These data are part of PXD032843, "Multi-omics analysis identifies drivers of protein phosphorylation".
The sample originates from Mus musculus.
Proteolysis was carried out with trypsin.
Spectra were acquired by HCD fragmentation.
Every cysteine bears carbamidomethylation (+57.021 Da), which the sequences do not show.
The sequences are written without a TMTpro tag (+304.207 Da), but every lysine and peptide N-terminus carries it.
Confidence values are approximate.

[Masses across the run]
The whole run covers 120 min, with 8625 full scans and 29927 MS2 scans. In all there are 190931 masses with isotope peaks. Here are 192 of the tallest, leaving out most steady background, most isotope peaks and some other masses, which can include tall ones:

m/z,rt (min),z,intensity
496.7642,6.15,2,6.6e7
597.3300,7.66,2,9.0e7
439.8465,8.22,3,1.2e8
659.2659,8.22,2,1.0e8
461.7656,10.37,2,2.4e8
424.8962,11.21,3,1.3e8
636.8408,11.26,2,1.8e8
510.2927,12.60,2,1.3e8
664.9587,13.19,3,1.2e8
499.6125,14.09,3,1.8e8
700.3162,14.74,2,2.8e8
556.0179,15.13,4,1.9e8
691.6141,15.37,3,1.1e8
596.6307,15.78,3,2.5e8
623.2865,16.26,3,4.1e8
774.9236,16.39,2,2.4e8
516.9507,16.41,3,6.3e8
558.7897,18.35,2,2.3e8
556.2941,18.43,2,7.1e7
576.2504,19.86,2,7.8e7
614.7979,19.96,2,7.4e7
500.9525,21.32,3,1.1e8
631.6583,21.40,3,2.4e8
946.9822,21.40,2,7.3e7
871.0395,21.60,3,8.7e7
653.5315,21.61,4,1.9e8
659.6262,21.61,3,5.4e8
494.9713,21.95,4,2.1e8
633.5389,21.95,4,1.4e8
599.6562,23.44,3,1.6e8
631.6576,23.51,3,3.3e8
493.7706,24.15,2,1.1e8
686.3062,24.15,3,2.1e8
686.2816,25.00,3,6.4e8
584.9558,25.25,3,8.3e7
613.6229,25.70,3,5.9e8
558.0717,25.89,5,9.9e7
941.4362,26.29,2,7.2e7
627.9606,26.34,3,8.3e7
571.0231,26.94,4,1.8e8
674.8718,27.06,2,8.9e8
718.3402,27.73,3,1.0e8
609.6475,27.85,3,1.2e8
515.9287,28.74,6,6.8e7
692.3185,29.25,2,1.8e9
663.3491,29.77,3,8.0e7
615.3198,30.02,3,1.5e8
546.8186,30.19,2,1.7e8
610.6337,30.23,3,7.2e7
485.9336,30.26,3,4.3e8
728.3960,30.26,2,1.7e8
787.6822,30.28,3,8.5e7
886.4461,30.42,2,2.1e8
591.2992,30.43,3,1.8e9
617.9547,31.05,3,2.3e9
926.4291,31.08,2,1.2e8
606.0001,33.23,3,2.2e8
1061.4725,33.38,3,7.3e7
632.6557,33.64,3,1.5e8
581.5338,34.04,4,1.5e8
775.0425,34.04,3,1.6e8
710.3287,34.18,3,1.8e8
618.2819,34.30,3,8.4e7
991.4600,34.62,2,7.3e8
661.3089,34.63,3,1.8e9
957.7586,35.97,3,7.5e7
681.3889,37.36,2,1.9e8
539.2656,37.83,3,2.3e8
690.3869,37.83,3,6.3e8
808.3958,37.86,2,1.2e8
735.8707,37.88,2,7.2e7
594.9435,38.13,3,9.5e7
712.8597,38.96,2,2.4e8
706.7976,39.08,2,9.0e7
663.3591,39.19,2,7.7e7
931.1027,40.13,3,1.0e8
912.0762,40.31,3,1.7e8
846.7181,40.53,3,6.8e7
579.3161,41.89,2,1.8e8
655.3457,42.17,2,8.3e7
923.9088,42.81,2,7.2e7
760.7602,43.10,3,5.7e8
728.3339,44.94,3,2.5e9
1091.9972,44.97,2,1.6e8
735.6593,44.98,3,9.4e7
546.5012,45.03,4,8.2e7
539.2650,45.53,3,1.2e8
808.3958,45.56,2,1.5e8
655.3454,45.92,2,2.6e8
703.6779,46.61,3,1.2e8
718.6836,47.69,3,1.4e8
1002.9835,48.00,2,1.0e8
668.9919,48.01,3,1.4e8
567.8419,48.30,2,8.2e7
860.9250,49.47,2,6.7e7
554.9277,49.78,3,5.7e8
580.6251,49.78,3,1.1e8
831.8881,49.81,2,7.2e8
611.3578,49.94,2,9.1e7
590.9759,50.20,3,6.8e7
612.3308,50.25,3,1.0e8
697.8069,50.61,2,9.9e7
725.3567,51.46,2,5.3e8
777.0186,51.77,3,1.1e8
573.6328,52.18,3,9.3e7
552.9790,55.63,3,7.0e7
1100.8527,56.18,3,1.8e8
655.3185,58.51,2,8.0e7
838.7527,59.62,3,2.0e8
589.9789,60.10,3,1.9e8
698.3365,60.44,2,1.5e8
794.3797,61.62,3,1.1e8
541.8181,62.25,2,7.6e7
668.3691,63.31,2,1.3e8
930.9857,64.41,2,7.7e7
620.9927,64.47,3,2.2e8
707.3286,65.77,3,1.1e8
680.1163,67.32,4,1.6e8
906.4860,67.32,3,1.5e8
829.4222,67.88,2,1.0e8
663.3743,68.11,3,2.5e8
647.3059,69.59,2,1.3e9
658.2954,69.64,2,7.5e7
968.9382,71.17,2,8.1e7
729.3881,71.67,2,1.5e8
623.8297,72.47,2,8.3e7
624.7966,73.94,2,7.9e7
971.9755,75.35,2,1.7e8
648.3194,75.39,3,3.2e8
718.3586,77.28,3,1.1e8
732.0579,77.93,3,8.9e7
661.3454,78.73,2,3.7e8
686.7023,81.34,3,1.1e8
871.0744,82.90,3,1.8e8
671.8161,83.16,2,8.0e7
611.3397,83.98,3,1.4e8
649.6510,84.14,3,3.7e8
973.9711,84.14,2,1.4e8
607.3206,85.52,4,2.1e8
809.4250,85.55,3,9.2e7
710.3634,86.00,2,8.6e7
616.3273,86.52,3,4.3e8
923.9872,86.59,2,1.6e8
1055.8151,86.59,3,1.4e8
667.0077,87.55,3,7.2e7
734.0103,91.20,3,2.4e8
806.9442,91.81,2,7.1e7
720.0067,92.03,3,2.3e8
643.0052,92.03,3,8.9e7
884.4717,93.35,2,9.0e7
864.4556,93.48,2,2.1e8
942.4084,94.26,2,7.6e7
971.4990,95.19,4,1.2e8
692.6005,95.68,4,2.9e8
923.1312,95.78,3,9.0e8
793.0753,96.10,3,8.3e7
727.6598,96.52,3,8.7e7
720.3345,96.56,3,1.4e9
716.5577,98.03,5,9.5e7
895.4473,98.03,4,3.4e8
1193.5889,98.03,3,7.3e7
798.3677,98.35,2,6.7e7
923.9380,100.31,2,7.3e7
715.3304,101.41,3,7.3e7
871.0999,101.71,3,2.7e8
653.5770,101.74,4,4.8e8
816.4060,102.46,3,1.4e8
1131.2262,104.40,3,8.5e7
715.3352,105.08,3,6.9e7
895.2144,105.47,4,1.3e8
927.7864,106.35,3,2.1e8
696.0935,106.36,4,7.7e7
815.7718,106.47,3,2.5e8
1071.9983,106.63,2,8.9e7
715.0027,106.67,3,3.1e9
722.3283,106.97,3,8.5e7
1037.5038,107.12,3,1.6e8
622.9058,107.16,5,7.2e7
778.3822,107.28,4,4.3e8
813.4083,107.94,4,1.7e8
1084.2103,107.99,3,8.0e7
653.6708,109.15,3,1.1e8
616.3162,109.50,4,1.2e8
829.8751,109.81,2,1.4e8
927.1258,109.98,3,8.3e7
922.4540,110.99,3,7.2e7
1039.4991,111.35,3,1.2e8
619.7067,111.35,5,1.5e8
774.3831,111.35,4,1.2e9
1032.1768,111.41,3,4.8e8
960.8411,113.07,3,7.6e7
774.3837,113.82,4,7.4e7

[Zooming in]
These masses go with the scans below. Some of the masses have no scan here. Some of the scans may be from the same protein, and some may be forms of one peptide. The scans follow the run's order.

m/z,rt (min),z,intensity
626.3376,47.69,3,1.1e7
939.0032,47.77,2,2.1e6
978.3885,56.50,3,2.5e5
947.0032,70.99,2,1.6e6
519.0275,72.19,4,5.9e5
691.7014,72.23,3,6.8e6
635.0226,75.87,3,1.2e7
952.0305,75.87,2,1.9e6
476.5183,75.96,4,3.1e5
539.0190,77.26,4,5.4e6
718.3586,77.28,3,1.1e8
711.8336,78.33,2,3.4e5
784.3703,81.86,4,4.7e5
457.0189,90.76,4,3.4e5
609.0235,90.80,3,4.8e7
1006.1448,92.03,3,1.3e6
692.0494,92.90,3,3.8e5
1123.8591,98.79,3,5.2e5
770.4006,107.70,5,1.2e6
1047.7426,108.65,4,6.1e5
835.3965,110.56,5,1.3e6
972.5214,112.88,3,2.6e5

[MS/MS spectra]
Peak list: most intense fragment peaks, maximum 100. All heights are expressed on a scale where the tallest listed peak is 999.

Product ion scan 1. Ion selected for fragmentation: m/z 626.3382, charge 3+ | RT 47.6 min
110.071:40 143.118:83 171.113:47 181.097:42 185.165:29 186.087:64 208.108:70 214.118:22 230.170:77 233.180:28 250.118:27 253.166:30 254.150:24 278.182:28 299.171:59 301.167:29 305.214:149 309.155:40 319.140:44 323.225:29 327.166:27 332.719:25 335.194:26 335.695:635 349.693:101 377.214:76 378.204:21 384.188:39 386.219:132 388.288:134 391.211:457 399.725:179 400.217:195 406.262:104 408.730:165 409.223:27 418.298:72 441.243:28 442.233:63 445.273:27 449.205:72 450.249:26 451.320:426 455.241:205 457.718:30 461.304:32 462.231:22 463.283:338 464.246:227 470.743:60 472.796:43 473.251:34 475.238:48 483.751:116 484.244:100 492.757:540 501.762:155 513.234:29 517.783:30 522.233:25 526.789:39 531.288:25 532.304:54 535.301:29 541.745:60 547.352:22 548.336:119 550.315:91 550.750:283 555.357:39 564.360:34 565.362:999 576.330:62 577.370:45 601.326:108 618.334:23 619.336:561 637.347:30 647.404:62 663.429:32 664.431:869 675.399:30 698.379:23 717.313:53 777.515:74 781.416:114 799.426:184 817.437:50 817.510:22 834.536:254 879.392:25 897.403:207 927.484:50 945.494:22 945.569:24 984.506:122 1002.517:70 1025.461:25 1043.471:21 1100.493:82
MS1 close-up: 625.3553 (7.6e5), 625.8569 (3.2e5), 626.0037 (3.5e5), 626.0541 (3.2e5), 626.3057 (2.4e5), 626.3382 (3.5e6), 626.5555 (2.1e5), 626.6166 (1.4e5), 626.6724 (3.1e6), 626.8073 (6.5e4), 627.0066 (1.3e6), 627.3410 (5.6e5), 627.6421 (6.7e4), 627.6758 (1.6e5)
Top hit: TGSS(+79.97)PTQGIVNK
ID confidence: almost certain
Alternative assignments: n/a
Protein: C-Jun-amino-terminal kinase-interacting protein 3 (Mapk8ip3, Q9ESN9)
Ions assigned: 143.118 internal GI-CO | 171.113 internal GI | 186.087 internal QG | 214.118 internal VN | 299.171 internal QGI | 305.214 whole tag | 309.155 internal PTQ-H2O | 327.166 internal PTQ | 332.719 y3++ | 384.188 internal PTQG | 400.217 internal TQGI | 406.262 b1 | 445.273 b2-H2O | 451.320 y1 | 463.283 b2 | 532.304 b3-H2O | 547.352 y2-H2O | 548.336 y2-NH3 | 550.315 b3 | 565.362 y2 | 619.336 b4-H3PO4 | 647.404 y3-NH3 | 664.431 y3 | 717.313 b4 | 777.515 y4 | 817.437 b6-H3PO4 | 817.510 y5-NH3 | 834.536 y5 | 897.403 b6-H2O | 945.494 b7-H3PO4 | 945.569 y6-NH3 | 1002.517 b8-H3PO4 | 1025.461 b7-H2O | 1043.471 b7 | 1100.493 b8

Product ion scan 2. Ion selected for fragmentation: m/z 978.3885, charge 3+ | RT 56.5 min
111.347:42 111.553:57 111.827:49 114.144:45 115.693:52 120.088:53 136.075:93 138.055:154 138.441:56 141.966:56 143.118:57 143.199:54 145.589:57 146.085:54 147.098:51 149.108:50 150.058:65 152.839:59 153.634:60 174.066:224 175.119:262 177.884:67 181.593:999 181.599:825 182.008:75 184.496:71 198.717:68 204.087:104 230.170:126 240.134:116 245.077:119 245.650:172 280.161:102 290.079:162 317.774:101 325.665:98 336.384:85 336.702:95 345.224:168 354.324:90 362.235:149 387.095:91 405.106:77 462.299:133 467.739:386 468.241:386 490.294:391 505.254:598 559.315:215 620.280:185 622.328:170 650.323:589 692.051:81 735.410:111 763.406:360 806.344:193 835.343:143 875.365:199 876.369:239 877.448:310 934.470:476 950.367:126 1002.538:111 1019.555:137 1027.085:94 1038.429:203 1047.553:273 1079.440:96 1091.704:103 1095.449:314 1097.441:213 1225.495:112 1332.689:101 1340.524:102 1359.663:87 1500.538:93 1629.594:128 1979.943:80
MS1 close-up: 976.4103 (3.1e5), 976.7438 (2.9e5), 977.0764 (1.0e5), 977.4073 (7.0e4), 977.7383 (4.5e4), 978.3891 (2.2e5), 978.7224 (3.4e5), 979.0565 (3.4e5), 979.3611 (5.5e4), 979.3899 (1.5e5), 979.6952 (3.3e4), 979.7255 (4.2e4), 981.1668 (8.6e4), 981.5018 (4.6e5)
Top hit: GQCLNGLCECDEGYS(+79.97)GEDCGIR
ID confidence: almost certain
Alternative assignments: n/a
Protein: Tenascin XB (Tnxb, A0A5F8MPH8)
Ions assigned: 136.075 Y immonium | 175.119 y1 | 345.224 y3 | 362.235 b1 | 387.095 internal ECD-H2O | 405.106 internal ECD | 462.299 a2 | 490.294 b2 | 505.254 y4 | 620.280 y5 | 622.328 a3 | 650.323 b3 | 735.410 a4 | 763.406 b4 | 806.344 y7 | 875.365 y8-H3PO4 | 877.448 b5 | 934.470 b6 | 1019.555 a7 | 1038.429 y9-H3PO4 | 1047.553 b7 | 1095.449 y10-H3PO4

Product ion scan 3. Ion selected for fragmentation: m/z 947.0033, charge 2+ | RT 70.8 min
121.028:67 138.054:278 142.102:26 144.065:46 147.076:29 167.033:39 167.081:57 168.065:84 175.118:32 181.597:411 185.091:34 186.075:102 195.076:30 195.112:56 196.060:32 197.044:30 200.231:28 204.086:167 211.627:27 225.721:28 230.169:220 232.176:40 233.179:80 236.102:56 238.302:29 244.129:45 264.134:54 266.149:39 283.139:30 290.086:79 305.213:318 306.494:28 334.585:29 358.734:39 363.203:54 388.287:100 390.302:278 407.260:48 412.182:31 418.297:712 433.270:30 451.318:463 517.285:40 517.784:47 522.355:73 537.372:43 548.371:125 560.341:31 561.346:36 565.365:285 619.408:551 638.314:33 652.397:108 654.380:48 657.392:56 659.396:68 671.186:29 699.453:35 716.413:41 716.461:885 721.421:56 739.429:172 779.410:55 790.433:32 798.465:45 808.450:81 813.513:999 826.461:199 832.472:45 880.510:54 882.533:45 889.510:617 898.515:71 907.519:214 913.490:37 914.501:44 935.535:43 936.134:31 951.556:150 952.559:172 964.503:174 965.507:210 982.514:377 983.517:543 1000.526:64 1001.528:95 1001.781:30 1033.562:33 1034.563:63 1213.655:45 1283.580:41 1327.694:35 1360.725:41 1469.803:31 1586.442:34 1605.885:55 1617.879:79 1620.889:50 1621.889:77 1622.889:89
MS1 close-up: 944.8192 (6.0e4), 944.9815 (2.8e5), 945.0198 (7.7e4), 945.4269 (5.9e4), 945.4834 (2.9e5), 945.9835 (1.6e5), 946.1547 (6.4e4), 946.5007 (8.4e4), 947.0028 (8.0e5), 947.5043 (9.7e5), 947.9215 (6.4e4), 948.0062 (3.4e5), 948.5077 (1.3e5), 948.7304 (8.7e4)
Top hit: LFSSSSS(+79.97)PPPAK
ID confidence: almost certain
Alternative assignments: n/a
Protein: C-Jun-amino-terminal kinase-interacting protein 3 (Mapk8ip3, Q9ESN9)
Ions assigned: 195.112 internal PP | 266.149 internal PPA | 305.213 whole tag | 363.203 internal PPPA | 390.302 a1 | 418.297 b1 | 451.318 y1 | 522.355 y2 | 537.372 a2 | 565.365 b2 | 619.408 y3 | 652.397 b3 | 716.461 y4 | 721.421 b4-H2O | 739.429 b4 | 798.465 a5 | 808.450 b5-H2O | 813.513 y5 | 826.461 b5 | 882.533 y6-H3PO4 | 913.490 b6 | 982.514 b7-H3PO4

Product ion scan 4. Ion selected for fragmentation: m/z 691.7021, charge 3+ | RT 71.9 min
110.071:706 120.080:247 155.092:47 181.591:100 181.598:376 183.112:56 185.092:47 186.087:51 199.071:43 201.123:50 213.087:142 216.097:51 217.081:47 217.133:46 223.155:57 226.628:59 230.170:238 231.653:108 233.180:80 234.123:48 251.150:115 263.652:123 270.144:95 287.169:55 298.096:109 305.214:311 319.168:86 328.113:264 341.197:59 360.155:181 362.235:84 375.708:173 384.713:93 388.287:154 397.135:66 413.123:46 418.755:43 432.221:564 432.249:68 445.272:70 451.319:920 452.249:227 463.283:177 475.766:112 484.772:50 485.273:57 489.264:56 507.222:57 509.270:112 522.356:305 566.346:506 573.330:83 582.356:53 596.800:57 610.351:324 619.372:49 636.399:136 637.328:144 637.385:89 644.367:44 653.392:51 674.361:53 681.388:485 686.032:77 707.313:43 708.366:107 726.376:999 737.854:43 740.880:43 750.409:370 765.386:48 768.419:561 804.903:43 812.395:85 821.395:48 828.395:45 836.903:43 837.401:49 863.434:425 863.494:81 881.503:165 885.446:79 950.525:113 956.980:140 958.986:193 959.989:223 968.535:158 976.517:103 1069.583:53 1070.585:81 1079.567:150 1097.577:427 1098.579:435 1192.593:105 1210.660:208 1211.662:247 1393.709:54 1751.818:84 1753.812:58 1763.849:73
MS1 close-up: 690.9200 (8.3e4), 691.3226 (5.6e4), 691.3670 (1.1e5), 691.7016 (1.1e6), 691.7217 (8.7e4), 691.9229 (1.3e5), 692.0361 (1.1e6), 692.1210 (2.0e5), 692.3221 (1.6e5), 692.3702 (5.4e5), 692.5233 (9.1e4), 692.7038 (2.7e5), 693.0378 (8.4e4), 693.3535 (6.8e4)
Top hit: GTFASLSELHCDK
ID confidence: almost certain
Alternative assignments: n/a
Protein: Hemoglobin subunit beta-1 (Hbb-b1, P02088) (or a close relative)
Ions assigned: 110.071 H immonium | 120.080 F immonium | 183.112 internal SL-H2O | 199.071 internal SE-H2O | 201.123 internal SL | 217.081 internal SE | 223.155 internal LH-CO | 251.150 internal LH | 298.096 internal HC | 305.214 whole tag | 362.235 b1 | 413.123 internal HCD | 432.221 y4++ | 445.272 b2-H2O | 451.319 y1 | 463.283 b2 | 566.346 y2 | 582.356 a3 | 596.800 y7++ | 610.351 b3 | 653.392 a4 | 674.361 b10++ | 681.388 b4 | 686.032 precursor-NH3+++ | 708.366 y3-H2O | 726.376 y3 | 750.409 b5-H2O | 768.419 b5 | 863.434 y4 | 863.494 b6-H2O | 881.503 b6 | 950.525 b7-H2O | 968.535 b7 | 976.517 y5 | 1069.583 a8 | 1079.567 b8-H2O | 1097.577 b8 | 1098.579 b8 M+1 | 1192.593 y7 | 1210.660 b9 | 1211.662 b9 M+1

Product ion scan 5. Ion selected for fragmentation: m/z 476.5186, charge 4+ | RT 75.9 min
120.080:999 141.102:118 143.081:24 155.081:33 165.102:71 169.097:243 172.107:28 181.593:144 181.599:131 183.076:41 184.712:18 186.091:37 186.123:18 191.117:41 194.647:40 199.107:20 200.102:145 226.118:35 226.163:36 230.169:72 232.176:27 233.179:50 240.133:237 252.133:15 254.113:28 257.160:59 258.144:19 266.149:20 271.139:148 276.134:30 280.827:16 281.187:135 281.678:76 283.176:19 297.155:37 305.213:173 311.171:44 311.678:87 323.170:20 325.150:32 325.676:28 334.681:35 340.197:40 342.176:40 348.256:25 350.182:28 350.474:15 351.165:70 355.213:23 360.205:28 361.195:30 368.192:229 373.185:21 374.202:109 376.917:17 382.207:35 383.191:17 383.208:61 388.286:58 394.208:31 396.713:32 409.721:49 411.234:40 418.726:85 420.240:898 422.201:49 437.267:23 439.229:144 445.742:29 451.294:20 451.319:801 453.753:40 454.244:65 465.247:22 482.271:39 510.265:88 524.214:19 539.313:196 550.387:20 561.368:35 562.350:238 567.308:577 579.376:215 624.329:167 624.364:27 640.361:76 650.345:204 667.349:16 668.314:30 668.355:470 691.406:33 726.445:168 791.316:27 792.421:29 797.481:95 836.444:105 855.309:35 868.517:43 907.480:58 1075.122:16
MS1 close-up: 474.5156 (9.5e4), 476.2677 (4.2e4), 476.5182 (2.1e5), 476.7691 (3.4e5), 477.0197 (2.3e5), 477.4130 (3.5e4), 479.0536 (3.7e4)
Top hit: DFTPAAQAAFQK
ID confidence: almost certain
Alternative assignments: n/a
Protein: Hemoglobin subunit beta-1 (Hbb-b1, P02088) (or a close relative)
Ions assigned: 120.080 F immonium | 141.102 internal PA-CO | 143.081 internal AA | 169.097 internal PA | 172.107 internal AQ-CO | 199.107 internal TP | 200.102 internal AQ | 226.163 y1++ | 240.133 internal PAA | 271.139 internal AAQ | 276.134 internal FQ | 281.678 y2-NH3++ | 305.213 whole tag | 342.176 internal AAQA | 355.213 y3-NH3++ | 368.192 internal PAAQ | 420.240 b1 | 439.229 internal PAAQA | 451.319 y1 | 510.265 internal PAAQAA | 539.313 a2 | 561.368 y2-H2O | 562.350 y2-NH3 | 567.308 b2 | 579.376 y2 | 640.361 a3 | 650.345 b3-H2O | 668.355 b3 | 726.445 y3 | 797.481 y4 | 836.444 b5 | 868.517 y5 | 907.480 b6

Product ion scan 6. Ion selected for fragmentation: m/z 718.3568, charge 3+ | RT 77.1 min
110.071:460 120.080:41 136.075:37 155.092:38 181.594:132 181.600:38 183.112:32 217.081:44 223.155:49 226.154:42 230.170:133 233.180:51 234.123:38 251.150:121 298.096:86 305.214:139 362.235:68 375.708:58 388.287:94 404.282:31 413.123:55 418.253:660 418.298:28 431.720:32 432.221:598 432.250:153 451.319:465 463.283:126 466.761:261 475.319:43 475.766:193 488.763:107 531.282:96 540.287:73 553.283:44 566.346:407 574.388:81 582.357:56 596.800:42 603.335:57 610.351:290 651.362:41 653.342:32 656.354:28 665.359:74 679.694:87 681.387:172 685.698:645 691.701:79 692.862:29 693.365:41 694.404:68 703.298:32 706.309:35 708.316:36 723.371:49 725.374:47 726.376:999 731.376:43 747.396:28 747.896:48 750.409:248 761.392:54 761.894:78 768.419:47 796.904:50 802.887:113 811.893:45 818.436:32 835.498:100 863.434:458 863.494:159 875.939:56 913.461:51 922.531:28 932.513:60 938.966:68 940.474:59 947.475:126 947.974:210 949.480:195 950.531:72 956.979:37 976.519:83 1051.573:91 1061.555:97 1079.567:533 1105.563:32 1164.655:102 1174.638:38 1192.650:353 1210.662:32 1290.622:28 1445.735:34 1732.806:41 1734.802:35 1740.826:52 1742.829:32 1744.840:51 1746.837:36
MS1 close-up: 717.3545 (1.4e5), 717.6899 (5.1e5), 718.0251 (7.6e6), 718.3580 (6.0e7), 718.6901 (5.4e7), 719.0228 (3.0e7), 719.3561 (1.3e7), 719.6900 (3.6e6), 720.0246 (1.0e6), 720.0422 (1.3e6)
Compared with scan 4, this peptide measures about 79.96 Da heavier. Shared peaks include that scan's b4, y1, y2, y3, y4, y4++, y5 and y7++. Moved by the same mass: that scan's b9 to 1290.622.
Top hit: GTFAS(+79.97)LSELHCDK
ID confidence: almost certain
Alternative assignments: n/a
Protein: Hemoglobin subunit beta-1 (Hbb-b1, P02088) (or a close relative)
Ions assigned: 110.071 H immonium | 120.080 F immonium | 217.081 internal SE | 223.155 internal LH-CO | 251.150 internal LH | 298.096 internal HC | 305.214 whole tag | 362.235 b1 | 413.123 internal HCD | 432.221 y4++ | 451.319 y1 | 463.283 b2 | 488.763 y5++ | 553.283 y6++ | 566.346 y2 | 582.357 a3 | 596.800 y7++ | 610.351 b3 | 653.342 y8++ | 665.359 b10-H3PO4++ | 681.387 b4 | 685.698 precursor-H3PO4+++ | 723.371 y10-H3PO4++ | 726.376 y3 | 750.409 b5-H3PO4 | 796.904 y11-H3PO4++ | 802.887 b12-H3PO4++ | 863.434 y4 | 863.494 b6-H3PO4 | 950.531 b7-H3PO4 | 976.519 y5 | 1079.567 b8-H3PO4 | 1105.563 y6 | 1192.650 b9-H3PO4 | 1290.622 b9 | 1445.735 y10-H3PO4

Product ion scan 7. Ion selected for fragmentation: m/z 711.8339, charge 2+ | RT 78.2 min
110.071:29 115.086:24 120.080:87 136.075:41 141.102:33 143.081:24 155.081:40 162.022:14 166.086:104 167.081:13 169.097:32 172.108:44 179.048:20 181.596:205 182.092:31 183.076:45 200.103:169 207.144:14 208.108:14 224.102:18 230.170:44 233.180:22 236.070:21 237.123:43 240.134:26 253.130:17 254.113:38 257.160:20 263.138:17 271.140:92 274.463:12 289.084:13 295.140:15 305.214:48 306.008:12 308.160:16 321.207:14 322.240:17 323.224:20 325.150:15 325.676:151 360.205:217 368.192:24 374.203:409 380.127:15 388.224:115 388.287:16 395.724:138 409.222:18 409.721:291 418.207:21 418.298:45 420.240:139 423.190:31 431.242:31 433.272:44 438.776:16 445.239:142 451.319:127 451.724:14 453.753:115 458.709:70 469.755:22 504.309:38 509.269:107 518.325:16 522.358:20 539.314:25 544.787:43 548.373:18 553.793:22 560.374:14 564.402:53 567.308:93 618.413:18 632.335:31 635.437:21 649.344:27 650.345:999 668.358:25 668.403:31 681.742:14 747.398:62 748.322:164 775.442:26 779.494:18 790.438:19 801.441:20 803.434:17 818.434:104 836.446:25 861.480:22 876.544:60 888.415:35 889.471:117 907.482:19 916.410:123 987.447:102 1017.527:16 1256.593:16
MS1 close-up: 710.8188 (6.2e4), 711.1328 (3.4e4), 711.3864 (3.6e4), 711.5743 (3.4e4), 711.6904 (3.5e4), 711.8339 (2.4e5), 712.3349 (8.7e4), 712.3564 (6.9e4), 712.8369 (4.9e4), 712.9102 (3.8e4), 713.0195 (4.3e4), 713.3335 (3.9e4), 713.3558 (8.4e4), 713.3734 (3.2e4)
Top hit: DFT(+79.97)PAAQAAF
ID confidence: almost certain
Alternative assignments: n/a
Protein: Hemoglobin subunit beta-1 (Hbb-b1, P02088) (or a close relative)
Ions assigned: 120.080 F immonium | 166.086 y1 | 237.123 y2 | 240.134 internal PAA | 271.140 internal AAQ | 305.214 whole tag | 308.160 y3 | 368.192 internal PAAQ | 418.207 y4-H2O | 420.240 b1 | 539.314 a2 | 567.308 b2 | 650.345 b3-H3PO4 | 747.398 b4-H3PO4 | 748.322 b3 | 818.434 b5-H3PO4 | 888.415 a5 | 889.471 b6-H3PO4 | 916.410 b5 | 987.447 b6 | 1017.527 b7-H3PO4

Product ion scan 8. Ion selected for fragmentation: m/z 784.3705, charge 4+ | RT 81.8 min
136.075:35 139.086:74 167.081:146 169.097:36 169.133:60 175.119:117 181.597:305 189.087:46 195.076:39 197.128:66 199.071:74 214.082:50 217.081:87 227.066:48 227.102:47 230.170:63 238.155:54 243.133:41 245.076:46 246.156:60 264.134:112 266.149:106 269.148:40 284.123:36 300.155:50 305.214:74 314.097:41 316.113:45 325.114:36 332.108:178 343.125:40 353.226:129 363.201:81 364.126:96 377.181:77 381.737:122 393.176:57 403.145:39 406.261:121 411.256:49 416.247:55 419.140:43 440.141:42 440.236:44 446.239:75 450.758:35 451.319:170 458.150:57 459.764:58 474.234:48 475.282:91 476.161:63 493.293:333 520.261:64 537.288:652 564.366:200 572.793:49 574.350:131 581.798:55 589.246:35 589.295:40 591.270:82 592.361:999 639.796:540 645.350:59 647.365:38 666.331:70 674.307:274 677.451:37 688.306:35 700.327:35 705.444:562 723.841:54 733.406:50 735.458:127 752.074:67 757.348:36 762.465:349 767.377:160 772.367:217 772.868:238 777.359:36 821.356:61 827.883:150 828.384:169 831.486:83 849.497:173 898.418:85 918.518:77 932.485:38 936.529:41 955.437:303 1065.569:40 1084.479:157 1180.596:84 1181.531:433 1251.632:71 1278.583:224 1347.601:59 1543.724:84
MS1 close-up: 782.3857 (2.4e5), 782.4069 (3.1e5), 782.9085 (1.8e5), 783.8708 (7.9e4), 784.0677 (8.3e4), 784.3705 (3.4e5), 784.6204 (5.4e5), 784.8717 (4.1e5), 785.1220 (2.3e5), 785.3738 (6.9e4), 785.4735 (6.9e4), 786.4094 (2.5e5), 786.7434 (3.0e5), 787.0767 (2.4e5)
Top hit: TSVLGSSEDAIEPVS(+79.97)PPEGMTEPGHAR
ID confidence: almost certain
Alternative assignments: n/a
Protein: Nuclear receptor corepressor 2 (Ncor2, Q9WU42)
Ions assigned: 169.133 internal PV-CO | 175.119 y1 | 189.087 internal SE-CO | 197.128 internal PV | 199.071 internal SE-H2O | 217.081 internal SE | 227.066 internal ED-H2O | 227.102 internal EP | 243.133 internal IE | 245.076 internal ED | 246.156 y2 | 269.148 y5++ | 284.123 internal PEG | 300.155 internal DAI | 305.214 whole tag | 314.097 internal SED-H2O | 316.113 internal EDA | 332.108 internal SED | 364.126 internal PVS(+79.97) | 403.145 internal SEDA | 406.261 b1 | 419.140 internal SSED | 440.236 y4 | 475.282 b2-H2O | 493.293 b2 | 520.261 y5-NH3 | 537.288 y5 | 564.366 a3 | 574.350 b3-H2O | 591.270 y11++ | 592.361 b3 | 639.796 y12++ | 666.331 y6 | 674.307 y13-H3PO4++ | 677.451 a4 | 705.444 b4 | 723.841 y14-H3PO4++ | 762.465 b5 | 767.377 y7 | 772.367 y15-H3PO4++ | 772.868 y15-H3PO4++ M+1 | 821.356 y15++ | 831.486 b6-H2O | 849.497 b6 | 898.418 y8 | 918.518 b7-H2O | 936.529 b7 | 955.437 y9 | 1065.569 b8 | 1084.479 y10 | 1180.596 b9 | 1181.531 y11 | 1251.632 b10 | 1278.583 y12 | 1347.601 y13-H3PO4 | 1543.724 y15-H3PO4

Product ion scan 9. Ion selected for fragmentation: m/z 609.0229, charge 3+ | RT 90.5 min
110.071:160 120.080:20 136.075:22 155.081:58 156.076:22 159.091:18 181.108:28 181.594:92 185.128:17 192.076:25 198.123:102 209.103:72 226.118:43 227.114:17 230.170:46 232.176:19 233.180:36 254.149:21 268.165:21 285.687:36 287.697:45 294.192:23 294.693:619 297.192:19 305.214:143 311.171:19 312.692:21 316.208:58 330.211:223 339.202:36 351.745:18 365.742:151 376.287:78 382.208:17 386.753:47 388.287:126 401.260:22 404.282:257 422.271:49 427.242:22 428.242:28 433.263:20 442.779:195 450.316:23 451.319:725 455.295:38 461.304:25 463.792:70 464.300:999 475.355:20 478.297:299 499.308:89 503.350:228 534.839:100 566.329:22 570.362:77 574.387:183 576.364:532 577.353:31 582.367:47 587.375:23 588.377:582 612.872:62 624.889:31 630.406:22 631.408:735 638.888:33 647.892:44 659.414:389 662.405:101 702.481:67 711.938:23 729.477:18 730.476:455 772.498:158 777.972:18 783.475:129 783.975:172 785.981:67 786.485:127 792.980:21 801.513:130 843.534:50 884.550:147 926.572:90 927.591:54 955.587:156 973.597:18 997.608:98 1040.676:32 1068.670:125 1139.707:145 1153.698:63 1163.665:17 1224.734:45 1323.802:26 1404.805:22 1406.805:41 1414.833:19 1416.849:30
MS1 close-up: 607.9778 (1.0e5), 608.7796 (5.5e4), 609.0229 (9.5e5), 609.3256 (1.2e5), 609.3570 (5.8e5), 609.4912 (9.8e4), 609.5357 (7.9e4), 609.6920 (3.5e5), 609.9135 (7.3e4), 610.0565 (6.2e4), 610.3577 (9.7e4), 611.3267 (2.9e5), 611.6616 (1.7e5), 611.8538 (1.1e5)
Top hit: VVAGVAT(+79.97)ALAHK
ID confidence: almost certain
Alternative assignments: n/a
Protein: Hemoglobin subunit beta-1 (Hbb-b1, P02088) (or a close relative)
Ions assigned: 110.071 H immonium | 181.108 internal AH-CO | 185.128 internal AL | 209.103 internal AH | 294.693 y2++ | 305.214 whole tag | 330.211 y3++ | 376.287 a1 | 386.753 y4++ | 404.282 b1 | 422.271 y5++ | 451.319 y1 | 463.792 y6-H3PO4++ | 475.355 a2 | 499.308 y7-H3PO4++ | 503.350 b2 | 574.387 b3 | 576.364 precursor-H3PO4+++ | 577.353 y9-H3PO4++ | 588.377 y2 | 612.872 y10-H3PO4++ | 631.408 b4 | 638.888 b11-H3PO4++ | 659.414 y3 | 662.405 y11-H3PO4++ | 702.481 a5 | 730.476 b5 | 772.498 y4 | 801.513 b6 | 843.534 y5 | 884.550 b7-H3PO4 | 926.572 y6-H3PO4 | 955.587 b8-H3PO4 | 997.608 y7-H3PO4 | 1068.670 b9-H3PO4 | 1139.707 b10-H3PO4 | 1153.698 y9-H3PO4 | 1224.734 y10-H3PO4 | 1323.802 y11-H3PO4

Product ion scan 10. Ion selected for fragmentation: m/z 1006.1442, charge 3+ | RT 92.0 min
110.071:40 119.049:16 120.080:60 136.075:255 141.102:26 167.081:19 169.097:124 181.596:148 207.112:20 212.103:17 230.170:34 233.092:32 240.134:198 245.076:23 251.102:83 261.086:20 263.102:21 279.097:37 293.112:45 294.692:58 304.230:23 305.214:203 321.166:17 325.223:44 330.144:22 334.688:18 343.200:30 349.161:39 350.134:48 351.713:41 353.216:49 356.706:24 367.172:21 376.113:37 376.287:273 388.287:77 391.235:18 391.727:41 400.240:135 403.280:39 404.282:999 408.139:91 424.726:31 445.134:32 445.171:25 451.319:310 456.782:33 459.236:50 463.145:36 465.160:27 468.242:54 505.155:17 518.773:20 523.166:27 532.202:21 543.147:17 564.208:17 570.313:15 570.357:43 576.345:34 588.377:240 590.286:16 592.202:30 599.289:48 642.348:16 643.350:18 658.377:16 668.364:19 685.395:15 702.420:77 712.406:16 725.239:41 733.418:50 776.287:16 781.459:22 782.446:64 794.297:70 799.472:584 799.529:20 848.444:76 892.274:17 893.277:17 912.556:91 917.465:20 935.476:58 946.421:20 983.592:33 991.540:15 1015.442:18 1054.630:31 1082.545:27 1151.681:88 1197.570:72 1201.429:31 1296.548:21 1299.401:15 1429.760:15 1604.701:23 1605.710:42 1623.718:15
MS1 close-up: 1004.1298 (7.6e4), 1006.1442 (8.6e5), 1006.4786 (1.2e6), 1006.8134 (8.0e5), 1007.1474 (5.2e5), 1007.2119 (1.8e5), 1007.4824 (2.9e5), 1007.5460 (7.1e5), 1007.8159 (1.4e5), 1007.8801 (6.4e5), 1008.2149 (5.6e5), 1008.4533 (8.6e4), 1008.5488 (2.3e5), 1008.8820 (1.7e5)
Top hit: VPS(+79.97)YDSFDYEDYPAALPNHK
ID confidence: almost certain
Alternative assignments: n/a
Protein: Protein C-ets-1 (Ets1, P27577)
Ions assigned: 110.071 H immonium | 120.080 F immonium | 136.075 Y immonium | 141.102 internal PA-CO | 169.097 internal PA | 212.103 internal PN | 240.134 internal PAA | 245.076 internal ED | 251.102 internal YD-CO | 263.102 internal FD | 279.097 internal YD | 293.112 internal YE | 294.692 y2++ | 305.214 whole tag | 343.200 y3-NH3++ | 349.161 internal PNH | 350.134 internal DSF | 351.713 y3++ | 353.216 internal PAAL | 376.287 a1 | 391.727 y4-NH3++ | 400.240 y4++ | 404.282 b1 | 408.139 internal DYE | 451.319 y1 | 456.782 y5++ | 465.160 internal DSFD | 523.166 internal DYED | 543.147 internal PS(+79.97)YD | 570.357 b3-H3PO4 | 576.345 y8++ | 588.377 y2 | 685.395 y3-NH3 | 702.420 y3 | 733.418 b4-H3PO4 | 781.459 y4-H2O | 782.446 y4-NH3 | 799.472 y4 | 848.444 b5-H3PO4 | 912.556 y5 | 935.476 b6-H3PO4 | 946.421 b5 | 983.592 y6 | 1015.442 b6-H2O | 1054.630 y7 | 1082.545 b7-H3PO4 | 1151.681 y8 | 1197.570 b8-H3PO4 | 1429.760 y10 | 1604.701 b11-H3PO4 | 1605.710 b11-H3PO4 M+1

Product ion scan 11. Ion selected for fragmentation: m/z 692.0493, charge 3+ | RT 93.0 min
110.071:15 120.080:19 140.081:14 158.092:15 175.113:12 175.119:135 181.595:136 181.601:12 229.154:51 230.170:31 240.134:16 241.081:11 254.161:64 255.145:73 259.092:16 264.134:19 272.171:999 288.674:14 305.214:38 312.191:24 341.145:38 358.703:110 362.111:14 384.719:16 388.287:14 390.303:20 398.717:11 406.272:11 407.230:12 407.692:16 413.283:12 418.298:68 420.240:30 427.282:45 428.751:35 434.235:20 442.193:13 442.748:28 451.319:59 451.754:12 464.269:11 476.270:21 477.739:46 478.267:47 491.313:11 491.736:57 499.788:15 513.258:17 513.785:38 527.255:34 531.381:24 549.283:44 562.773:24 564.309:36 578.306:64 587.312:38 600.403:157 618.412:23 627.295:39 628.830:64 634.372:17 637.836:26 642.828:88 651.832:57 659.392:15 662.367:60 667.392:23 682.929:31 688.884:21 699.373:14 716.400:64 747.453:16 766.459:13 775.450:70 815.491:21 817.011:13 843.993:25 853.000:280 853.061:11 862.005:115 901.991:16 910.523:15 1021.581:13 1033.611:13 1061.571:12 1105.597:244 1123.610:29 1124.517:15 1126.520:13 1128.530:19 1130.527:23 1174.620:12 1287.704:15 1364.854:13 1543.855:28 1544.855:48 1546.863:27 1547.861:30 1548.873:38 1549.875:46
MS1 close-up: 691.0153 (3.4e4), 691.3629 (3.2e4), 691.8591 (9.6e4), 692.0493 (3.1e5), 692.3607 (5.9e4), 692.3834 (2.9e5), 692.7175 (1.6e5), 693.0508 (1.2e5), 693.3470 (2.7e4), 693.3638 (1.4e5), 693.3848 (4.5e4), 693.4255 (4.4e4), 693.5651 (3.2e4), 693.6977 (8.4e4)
Top hit: LLS(+79.97)PRPSLLTPAGDPR
ID confidence: almost certain
Alternative assignments: n/a
Protein: Nuclear receptor corepressor 2 (Ncor2, Q9WU42)
Ions assigned: 158.092 y1-NH3 | 175.119 y1 | 254.161 y2-H2O | 255.145 y2-NH3 | 272.171 y2 | 305.214 whole tag | 312.191 internal LTP | 341.145 internal PAGD | 390.303 a1 | 418.298 b1 | 427.282 b5-H3PO4++ | 476.270 b5++ | 513.785 y10++ | 531.381 b2 | 600.403 b3-H3PO4 | 659.392 precursor-H3PO4+++ | 682.929 b10-H3PO4++ | 688.884 y13++ | 853.000 b14-H3PO4++ | 901.991 b14++ | 1105.597 y11-H2O | 1123.610 y11 | 1364.854 b10-H3PO4

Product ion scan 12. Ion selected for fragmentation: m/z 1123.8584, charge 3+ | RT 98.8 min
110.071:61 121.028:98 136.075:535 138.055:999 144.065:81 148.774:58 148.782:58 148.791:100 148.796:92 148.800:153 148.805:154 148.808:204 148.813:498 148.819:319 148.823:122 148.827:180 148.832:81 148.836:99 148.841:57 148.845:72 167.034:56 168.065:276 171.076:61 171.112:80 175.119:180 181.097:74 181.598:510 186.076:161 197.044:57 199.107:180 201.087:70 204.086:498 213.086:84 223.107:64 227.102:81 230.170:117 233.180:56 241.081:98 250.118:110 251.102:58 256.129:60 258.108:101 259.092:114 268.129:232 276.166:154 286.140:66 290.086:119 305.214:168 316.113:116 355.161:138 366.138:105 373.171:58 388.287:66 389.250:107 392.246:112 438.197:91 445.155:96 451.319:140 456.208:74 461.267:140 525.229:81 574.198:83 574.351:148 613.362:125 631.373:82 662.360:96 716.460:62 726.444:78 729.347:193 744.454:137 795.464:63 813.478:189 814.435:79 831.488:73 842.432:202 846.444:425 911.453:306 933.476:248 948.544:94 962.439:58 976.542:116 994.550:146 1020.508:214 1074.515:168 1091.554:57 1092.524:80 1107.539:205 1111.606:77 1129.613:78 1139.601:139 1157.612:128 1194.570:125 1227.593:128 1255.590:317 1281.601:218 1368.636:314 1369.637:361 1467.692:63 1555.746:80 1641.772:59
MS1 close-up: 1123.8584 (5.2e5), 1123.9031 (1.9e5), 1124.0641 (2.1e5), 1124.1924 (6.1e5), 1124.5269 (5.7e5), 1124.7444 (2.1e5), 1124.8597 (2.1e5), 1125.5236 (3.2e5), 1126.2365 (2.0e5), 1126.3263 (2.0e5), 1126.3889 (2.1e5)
Top hit: SS(+79.97)LGLSYYPTSSTSSVSSSSSSPSSWLTR
ID confidence: almost certain
Alternative assignments: n/a
Protein: Emerin (Emd, O08579)
Ions assigned: 136.075 Y immonium | 175.119 y1 | 268.129 internal PTS-H2O | 276.166 y2 | 286.140 internal PTS | 305.214 whole tag | 373.171 internal PTSS | 389.250 y3 | 392.246 b1 | 461.267 b2-H3PO4 | 525.229 internal YYPT | 574.351 b3-H3PO4 | 631.373 b4-H3PO4 | 662.360 y5 | 729.347 b4 | 744.454 b5-H3PO4 | 814.435 a5 | 831.488 b6-H3PO4 | 842.432 b5 | 846.444 y7 | 911.453 b6-H2O | 933.476 y8 | 994.550 b7-H3PO4 | 1020.508 y9 | 1074.515 b7-H2O | 1092.524 b7 | 1107.539 y10 | 1157.612 b8-H3PO4 | 1194.570 y11 | 1227.593 a8 | 1255.590 b8 | 1281.601 y12 | 1368.636 y13 | 1369.637 y13 M+1 | 1467.692 y14 | 1641.772 y16

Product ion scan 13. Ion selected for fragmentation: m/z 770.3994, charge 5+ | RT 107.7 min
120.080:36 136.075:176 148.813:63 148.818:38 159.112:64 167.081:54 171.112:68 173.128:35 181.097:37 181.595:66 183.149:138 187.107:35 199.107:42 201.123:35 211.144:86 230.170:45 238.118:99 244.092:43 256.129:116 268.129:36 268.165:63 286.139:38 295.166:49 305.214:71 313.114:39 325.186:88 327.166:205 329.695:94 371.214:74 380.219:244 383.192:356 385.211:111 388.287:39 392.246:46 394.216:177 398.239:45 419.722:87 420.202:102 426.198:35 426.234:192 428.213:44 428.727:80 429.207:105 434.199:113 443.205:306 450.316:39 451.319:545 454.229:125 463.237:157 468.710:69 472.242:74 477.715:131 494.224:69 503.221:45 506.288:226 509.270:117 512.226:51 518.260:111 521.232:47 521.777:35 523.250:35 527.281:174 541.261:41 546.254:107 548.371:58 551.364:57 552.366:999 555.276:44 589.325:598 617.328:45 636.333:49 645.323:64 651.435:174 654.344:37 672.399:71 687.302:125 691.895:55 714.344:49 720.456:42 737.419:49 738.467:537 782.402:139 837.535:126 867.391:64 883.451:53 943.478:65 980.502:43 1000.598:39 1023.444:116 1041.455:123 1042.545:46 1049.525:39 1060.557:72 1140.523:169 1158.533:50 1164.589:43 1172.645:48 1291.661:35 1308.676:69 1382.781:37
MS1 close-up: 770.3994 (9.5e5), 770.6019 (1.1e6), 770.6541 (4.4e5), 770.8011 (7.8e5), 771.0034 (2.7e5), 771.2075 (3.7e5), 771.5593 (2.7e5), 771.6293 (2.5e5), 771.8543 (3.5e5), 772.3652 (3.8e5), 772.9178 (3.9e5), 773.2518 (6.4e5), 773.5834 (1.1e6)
Top hit: SNT(+79.97)PTSSVPSAAVTPLNESLQPLGDYVSVTK
ID confidence: highly likely
Alternative assignments: n/a
Protein: C-Jun-amino-terminal kinase-interacting protein 3 (Mapk8ip3, Q9ESN9)
Ions assigned: 136.075 Y immonium | 238.118 internal PSA-H2O | 256.129 internal PSA | 268.129 internal PTS-H2O | 268.165 internal PLG | 286.139 internal PTS | 305.214 whole tag | 325.186 internal PLN | 327.166 internal PSAA | 383.192 internal PLGD | 392.246 b1 | 426.234 internal TPLN | 451.319 y1 | 454.229 internal PLNE | 472.242 internal PTSSV | 506.288 b2 | 527.281 internal PSAAVT | 541.261 internal PLNES | 546.254 internal PLGDY | 552.366 y2 | 589.325 b3-H3PO4 | 645.323 internal PLGDYV | 651.435 y3 | 654.344 internal PLNESL | 687.302 b3 | 691.895 y10++ | 720.456 y4-H2O | 738.467 y4 | 837.535 y5 | 867.391 b5-H2O | 1000.598 y6 | 1041.455 b7-H2O | 1060.557 b8-H3PO4 | 1140.523 b8-H2O | 1158.533 b8 | 1172.645 y8 | 1382.781 y10

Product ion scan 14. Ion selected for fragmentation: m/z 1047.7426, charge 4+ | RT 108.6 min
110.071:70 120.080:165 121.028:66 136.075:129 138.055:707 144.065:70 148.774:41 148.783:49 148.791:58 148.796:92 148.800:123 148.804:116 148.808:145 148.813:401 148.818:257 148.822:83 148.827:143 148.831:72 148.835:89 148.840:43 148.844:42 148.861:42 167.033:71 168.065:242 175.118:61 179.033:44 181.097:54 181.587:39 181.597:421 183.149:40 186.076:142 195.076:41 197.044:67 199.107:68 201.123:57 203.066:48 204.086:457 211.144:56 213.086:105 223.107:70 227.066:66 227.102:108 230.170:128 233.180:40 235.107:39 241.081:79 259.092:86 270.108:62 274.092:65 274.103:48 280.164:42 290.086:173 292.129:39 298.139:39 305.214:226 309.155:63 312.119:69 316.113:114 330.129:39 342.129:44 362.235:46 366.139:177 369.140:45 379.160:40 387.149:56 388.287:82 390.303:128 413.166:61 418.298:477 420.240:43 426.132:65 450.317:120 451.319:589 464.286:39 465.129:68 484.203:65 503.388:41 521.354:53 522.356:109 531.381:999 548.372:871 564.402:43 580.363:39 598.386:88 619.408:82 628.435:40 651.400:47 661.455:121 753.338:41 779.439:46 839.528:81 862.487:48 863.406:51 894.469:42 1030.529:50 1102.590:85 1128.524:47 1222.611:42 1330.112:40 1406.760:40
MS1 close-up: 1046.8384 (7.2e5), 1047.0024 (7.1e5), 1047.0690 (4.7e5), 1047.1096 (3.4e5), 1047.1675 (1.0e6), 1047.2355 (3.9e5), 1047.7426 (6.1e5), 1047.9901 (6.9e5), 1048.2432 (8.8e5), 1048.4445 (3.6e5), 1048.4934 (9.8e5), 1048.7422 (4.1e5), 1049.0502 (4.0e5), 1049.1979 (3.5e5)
Top hit: LLPPNS(+79.97)SSSSFSYQFSDLDSAAVDSDM(+15.99)YDLPK
ID confidence: less likely
Alternative assignments: LLPPNSS(+79.97)SSSFSYQFSDLDSAAVDSDM(+15.99)YDLPK (less likely); LLPPNSSSSSFSYQFSDLDSAAVDSDM(+15.99)Y(+79.97)DLPK (less likely); LLPPNSSS(+79.97)SSFSYQFSDLDSAAVDSDM(+15.99)YDLPK (less likely)
Protein: Emerin (Emd, O08579), if the peptide is right
Ions assigned, assuming the first: 120.080 F immonium | 136.075 Y immonium | 274.103 internal DSA | 305.214 whole tag | 309.155 internal PPN | 379.160 internal SYQ | 390.303 a1 | 418.298 b1 | 426.132 internal DM(+15.99)Y | 451.319 y1 | 465.129 internal DSDM(+15.99) | 503.388 a2 | 531.381 b2 | 548.372 y2 | 628.435 b3 | 661.455 y3 | 839.528 b5

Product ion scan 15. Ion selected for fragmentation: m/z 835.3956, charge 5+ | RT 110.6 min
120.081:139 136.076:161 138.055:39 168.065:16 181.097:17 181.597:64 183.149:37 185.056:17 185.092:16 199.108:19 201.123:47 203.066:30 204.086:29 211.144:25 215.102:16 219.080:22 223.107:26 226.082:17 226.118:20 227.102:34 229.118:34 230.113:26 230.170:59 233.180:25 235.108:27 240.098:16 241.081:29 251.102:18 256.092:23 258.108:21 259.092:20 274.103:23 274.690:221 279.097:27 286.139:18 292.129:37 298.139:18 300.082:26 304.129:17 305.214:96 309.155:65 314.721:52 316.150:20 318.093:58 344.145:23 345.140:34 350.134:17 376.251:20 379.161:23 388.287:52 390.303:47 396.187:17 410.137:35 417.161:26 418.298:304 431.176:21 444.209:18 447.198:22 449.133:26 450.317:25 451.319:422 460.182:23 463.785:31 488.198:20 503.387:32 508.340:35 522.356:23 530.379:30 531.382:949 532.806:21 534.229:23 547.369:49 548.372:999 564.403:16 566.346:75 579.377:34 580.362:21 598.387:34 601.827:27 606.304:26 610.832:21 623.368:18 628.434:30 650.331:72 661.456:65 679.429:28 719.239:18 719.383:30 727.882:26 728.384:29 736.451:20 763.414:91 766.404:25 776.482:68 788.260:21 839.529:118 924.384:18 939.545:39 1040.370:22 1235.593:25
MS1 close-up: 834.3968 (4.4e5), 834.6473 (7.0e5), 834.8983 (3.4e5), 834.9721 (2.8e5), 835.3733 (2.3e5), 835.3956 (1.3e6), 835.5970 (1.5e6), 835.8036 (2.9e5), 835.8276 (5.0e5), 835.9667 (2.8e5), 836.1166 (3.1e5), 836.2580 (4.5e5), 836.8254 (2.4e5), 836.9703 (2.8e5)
Top hit: LLPPNSS(+79.97)SSSFSYQFSDLDSAAVDSDMYDLPK picked at isotope +1
ID confidence: less likely
Alternative assignments: LLPPNSSSS(+79.97)SFSYQFSDLDSAAVDSDMYDLPK picked at isotope +1 (less likely); LLPPNSSSSS(+79.97)FSYQFSDLDSAAVDSDMYDLPK picked at isotope +1 (less likely); LLPPNSSS(+79.97)SSFSYQFSDLDSAAVDSDMYDLPK picked at isotope +1 (less likely)
Protein: Emerin (Emd, O08579), if the peptide is right
Ions assigned, assuming the first: 120.081 F immonium | 136.076 Y immonium | 183.149 internal LP-CO | 185.056 internal SD-H2O | 201.123 internal DL-CO | 203.066 internal SD | 211.144 internal LP | 215.102 internal VD | 223.107 internal SY-CO | 229.118 internal DL | 230.113 internal SAA | 235.108 internal SF | 251.102 internal SY | 256.092 internal DSA-H2O | 274.103 internal DSA | 274.690 y2++ | 279.097 internal YD | 286.139 internal AVD | 292.129 internal YQ | 298.139 internal SDL-H2O | 300.082 internal DSD-H2O | 305.214 whole tag | 309.155 internal PPN | 316.150 internal SDL | 318.093 internal DSD | 344.145 internal DLD | 345.140 internal DSAA | 350.134 internal FSD | 379.161 internal SYQ | 390.303 a1 | 396.187 internal PPNS | 410.137 internal DMY | 417.161 internal VDSD | 418.298 b1 | 431.176 internal SDLD | 449.133 internal DSDM | 451.319 y1 | 503.387 a2 | 531.382 b2 | 548.372 y2 | 628.434 b3 | 661.456 y3 | 776.482 y4 | 839.529 b5 | 939.545 y5

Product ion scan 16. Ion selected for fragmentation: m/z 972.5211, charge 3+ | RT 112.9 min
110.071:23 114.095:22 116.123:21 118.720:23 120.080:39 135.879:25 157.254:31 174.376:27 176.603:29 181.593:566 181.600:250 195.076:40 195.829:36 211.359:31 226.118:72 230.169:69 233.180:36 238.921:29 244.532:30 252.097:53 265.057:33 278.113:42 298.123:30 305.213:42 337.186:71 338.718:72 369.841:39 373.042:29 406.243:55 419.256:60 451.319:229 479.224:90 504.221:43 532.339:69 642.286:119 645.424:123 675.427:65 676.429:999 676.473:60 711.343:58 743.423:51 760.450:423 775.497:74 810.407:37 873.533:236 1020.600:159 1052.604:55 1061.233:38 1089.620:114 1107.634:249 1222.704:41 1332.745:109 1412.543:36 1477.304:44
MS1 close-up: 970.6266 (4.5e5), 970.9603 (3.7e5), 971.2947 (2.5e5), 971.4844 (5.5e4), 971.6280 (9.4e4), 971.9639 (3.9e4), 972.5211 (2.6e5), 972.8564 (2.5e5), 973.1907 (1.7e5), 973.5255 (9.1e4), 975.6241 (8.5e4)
Top hit: NLLDLFSPQPS(+79.97)PGLNYVPQK
ID confidence: almost certain
Alternative assignments: n/a
Protein: ADP-ribosylation factor-binding protein GGA2 (Gga2, Q6P5E6)
Ions assigned: 120.080 F immonium | 226.118 internal PQ | 265.057 internal PS(+79.97) | 278.113 internal NY | 305.213 whole tag | 338.718 y3++ | 419.256 b1 | 451.319 y1 | 532.339 b2 | 645.424 b3 | 676.429 y3 | 743.423 b4-NH3 | 760.450 b4 | 775.497 y4 | 873.533 b5 | 1020.600 b6 | 1052.604 y6 | 1089.620 b7-H2O | 1107.634 b7 | 1222.704 y8 | 1332.745 b9

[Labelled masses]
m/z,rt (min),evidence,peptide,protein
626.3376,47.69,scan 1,TGSS(+79.97)PTQGIVNK,Mapk8ip3
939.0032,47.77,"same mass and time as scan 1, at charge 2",TGSS(+79.97)PTQGIVNK,Mapk8ip3
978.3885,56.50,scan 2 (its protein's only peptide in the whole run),GQCLNGLCECDEGYS(+79.97)GEDCGIR,Tnxb (rests on one peptide)
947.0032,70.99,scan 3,LFSSSSS(+79.97)PPPAK,Mapk8ip3
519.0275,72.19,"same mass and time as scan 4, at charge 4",GTFASLSELHCDK,Hbb-b1 (or a close relative)
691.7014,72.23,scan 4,GTFASLSELHCDK,Hbb-b1 (or a close relative)
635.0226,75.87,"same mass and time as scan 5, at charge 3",DFTPAAQAAFQK,Hbb-b1 (or a close relative)
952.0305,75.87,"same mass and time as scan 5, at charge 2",DFTPAAQAAFQK,Hbb-b1 (or a close relative)
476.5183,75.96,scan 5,DFTPAAQAAFQK,Hbb-b1 (or a close relative)
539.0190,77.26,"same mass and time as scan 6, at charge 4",GTFAS(+79.97)LSELHCDK,Hbb-b1 (or a close relative)
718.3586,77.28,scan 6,GTFAS(+79.97)LSELHCDK,Hbb-b1 (or a close relative)
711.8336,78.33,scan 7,DFT(+79.97)PAAQAAF,Hbb-b1 (or a close relative)
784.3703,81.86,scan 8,TSVLGSSEDAIEPVS(+79.97)PPEGMTEPGHAR,Ncor2
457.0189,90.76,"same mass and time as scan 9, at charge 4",VVAGVAT(+79.97)ALAHK,Hbb-b1 (or a close relative)
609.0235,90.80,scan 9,VVAGVAT(+79.97)ALAHK,Hbb-b1 (or a close relative)
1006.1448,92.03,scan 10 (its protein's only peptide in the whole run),VPS(+79.97)YDSFDYEDYPAALPNHK,Ets1 (rests on one peptide)
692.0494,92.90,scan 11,LLS(+79.97)PRPSLLTPAGDPR,Ncor2
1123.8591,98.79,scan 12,SS(+79.97)LGLSYYPTSSTSSVSSSSSSPSSWLTR,Emd
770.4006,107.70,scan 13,SNT(+79.97)PTSSVPSAAVTPLNESLQPLGDYVSVTK,Mapk8ip3
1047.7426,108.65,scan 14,LLPPNS(+79.97)SSSSFSYQFSDLDSAAVDSDM(+15.99)YDLPK (only a guess),"Emd, if the peptide is right"
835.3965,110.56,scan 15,LLPPNSS(+79.97)SSSFSYQFSDLDSAAVDSDMYDLPK picked at isotope +1 (only a guess),"Emd, if the peptide is right"
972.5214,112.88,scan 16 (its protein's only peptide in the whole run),NLLDLFSPQPS(+79.97)PGLNYVPQK,Gga2 (rests on one peptide)

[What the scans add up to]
- Scans 1, 3 and 13: 3 peptides of C-Jun-amino-terminal kinase-interacting protein 3 (Mapk8ip3, Q9ESN9). These scans cover residues 274-304, 363-374 and 580-591 of its 1337 residues.
- Scans 4, 5, 6, 7 and 9: 4 peptides of Hemoglobin subunit beta-1 (Hbb-b1, P02088). These scans cover residues 84-96 and 122-145 of its 147 residues. Each could also come from a close relative.
- Scans 8 and 11: 2 peptides of Nuclear receptor corepressor 2 (Ncor2, Q9WU42). These scans cover residues 936-951 and 2167-2193 of its 2472 residues.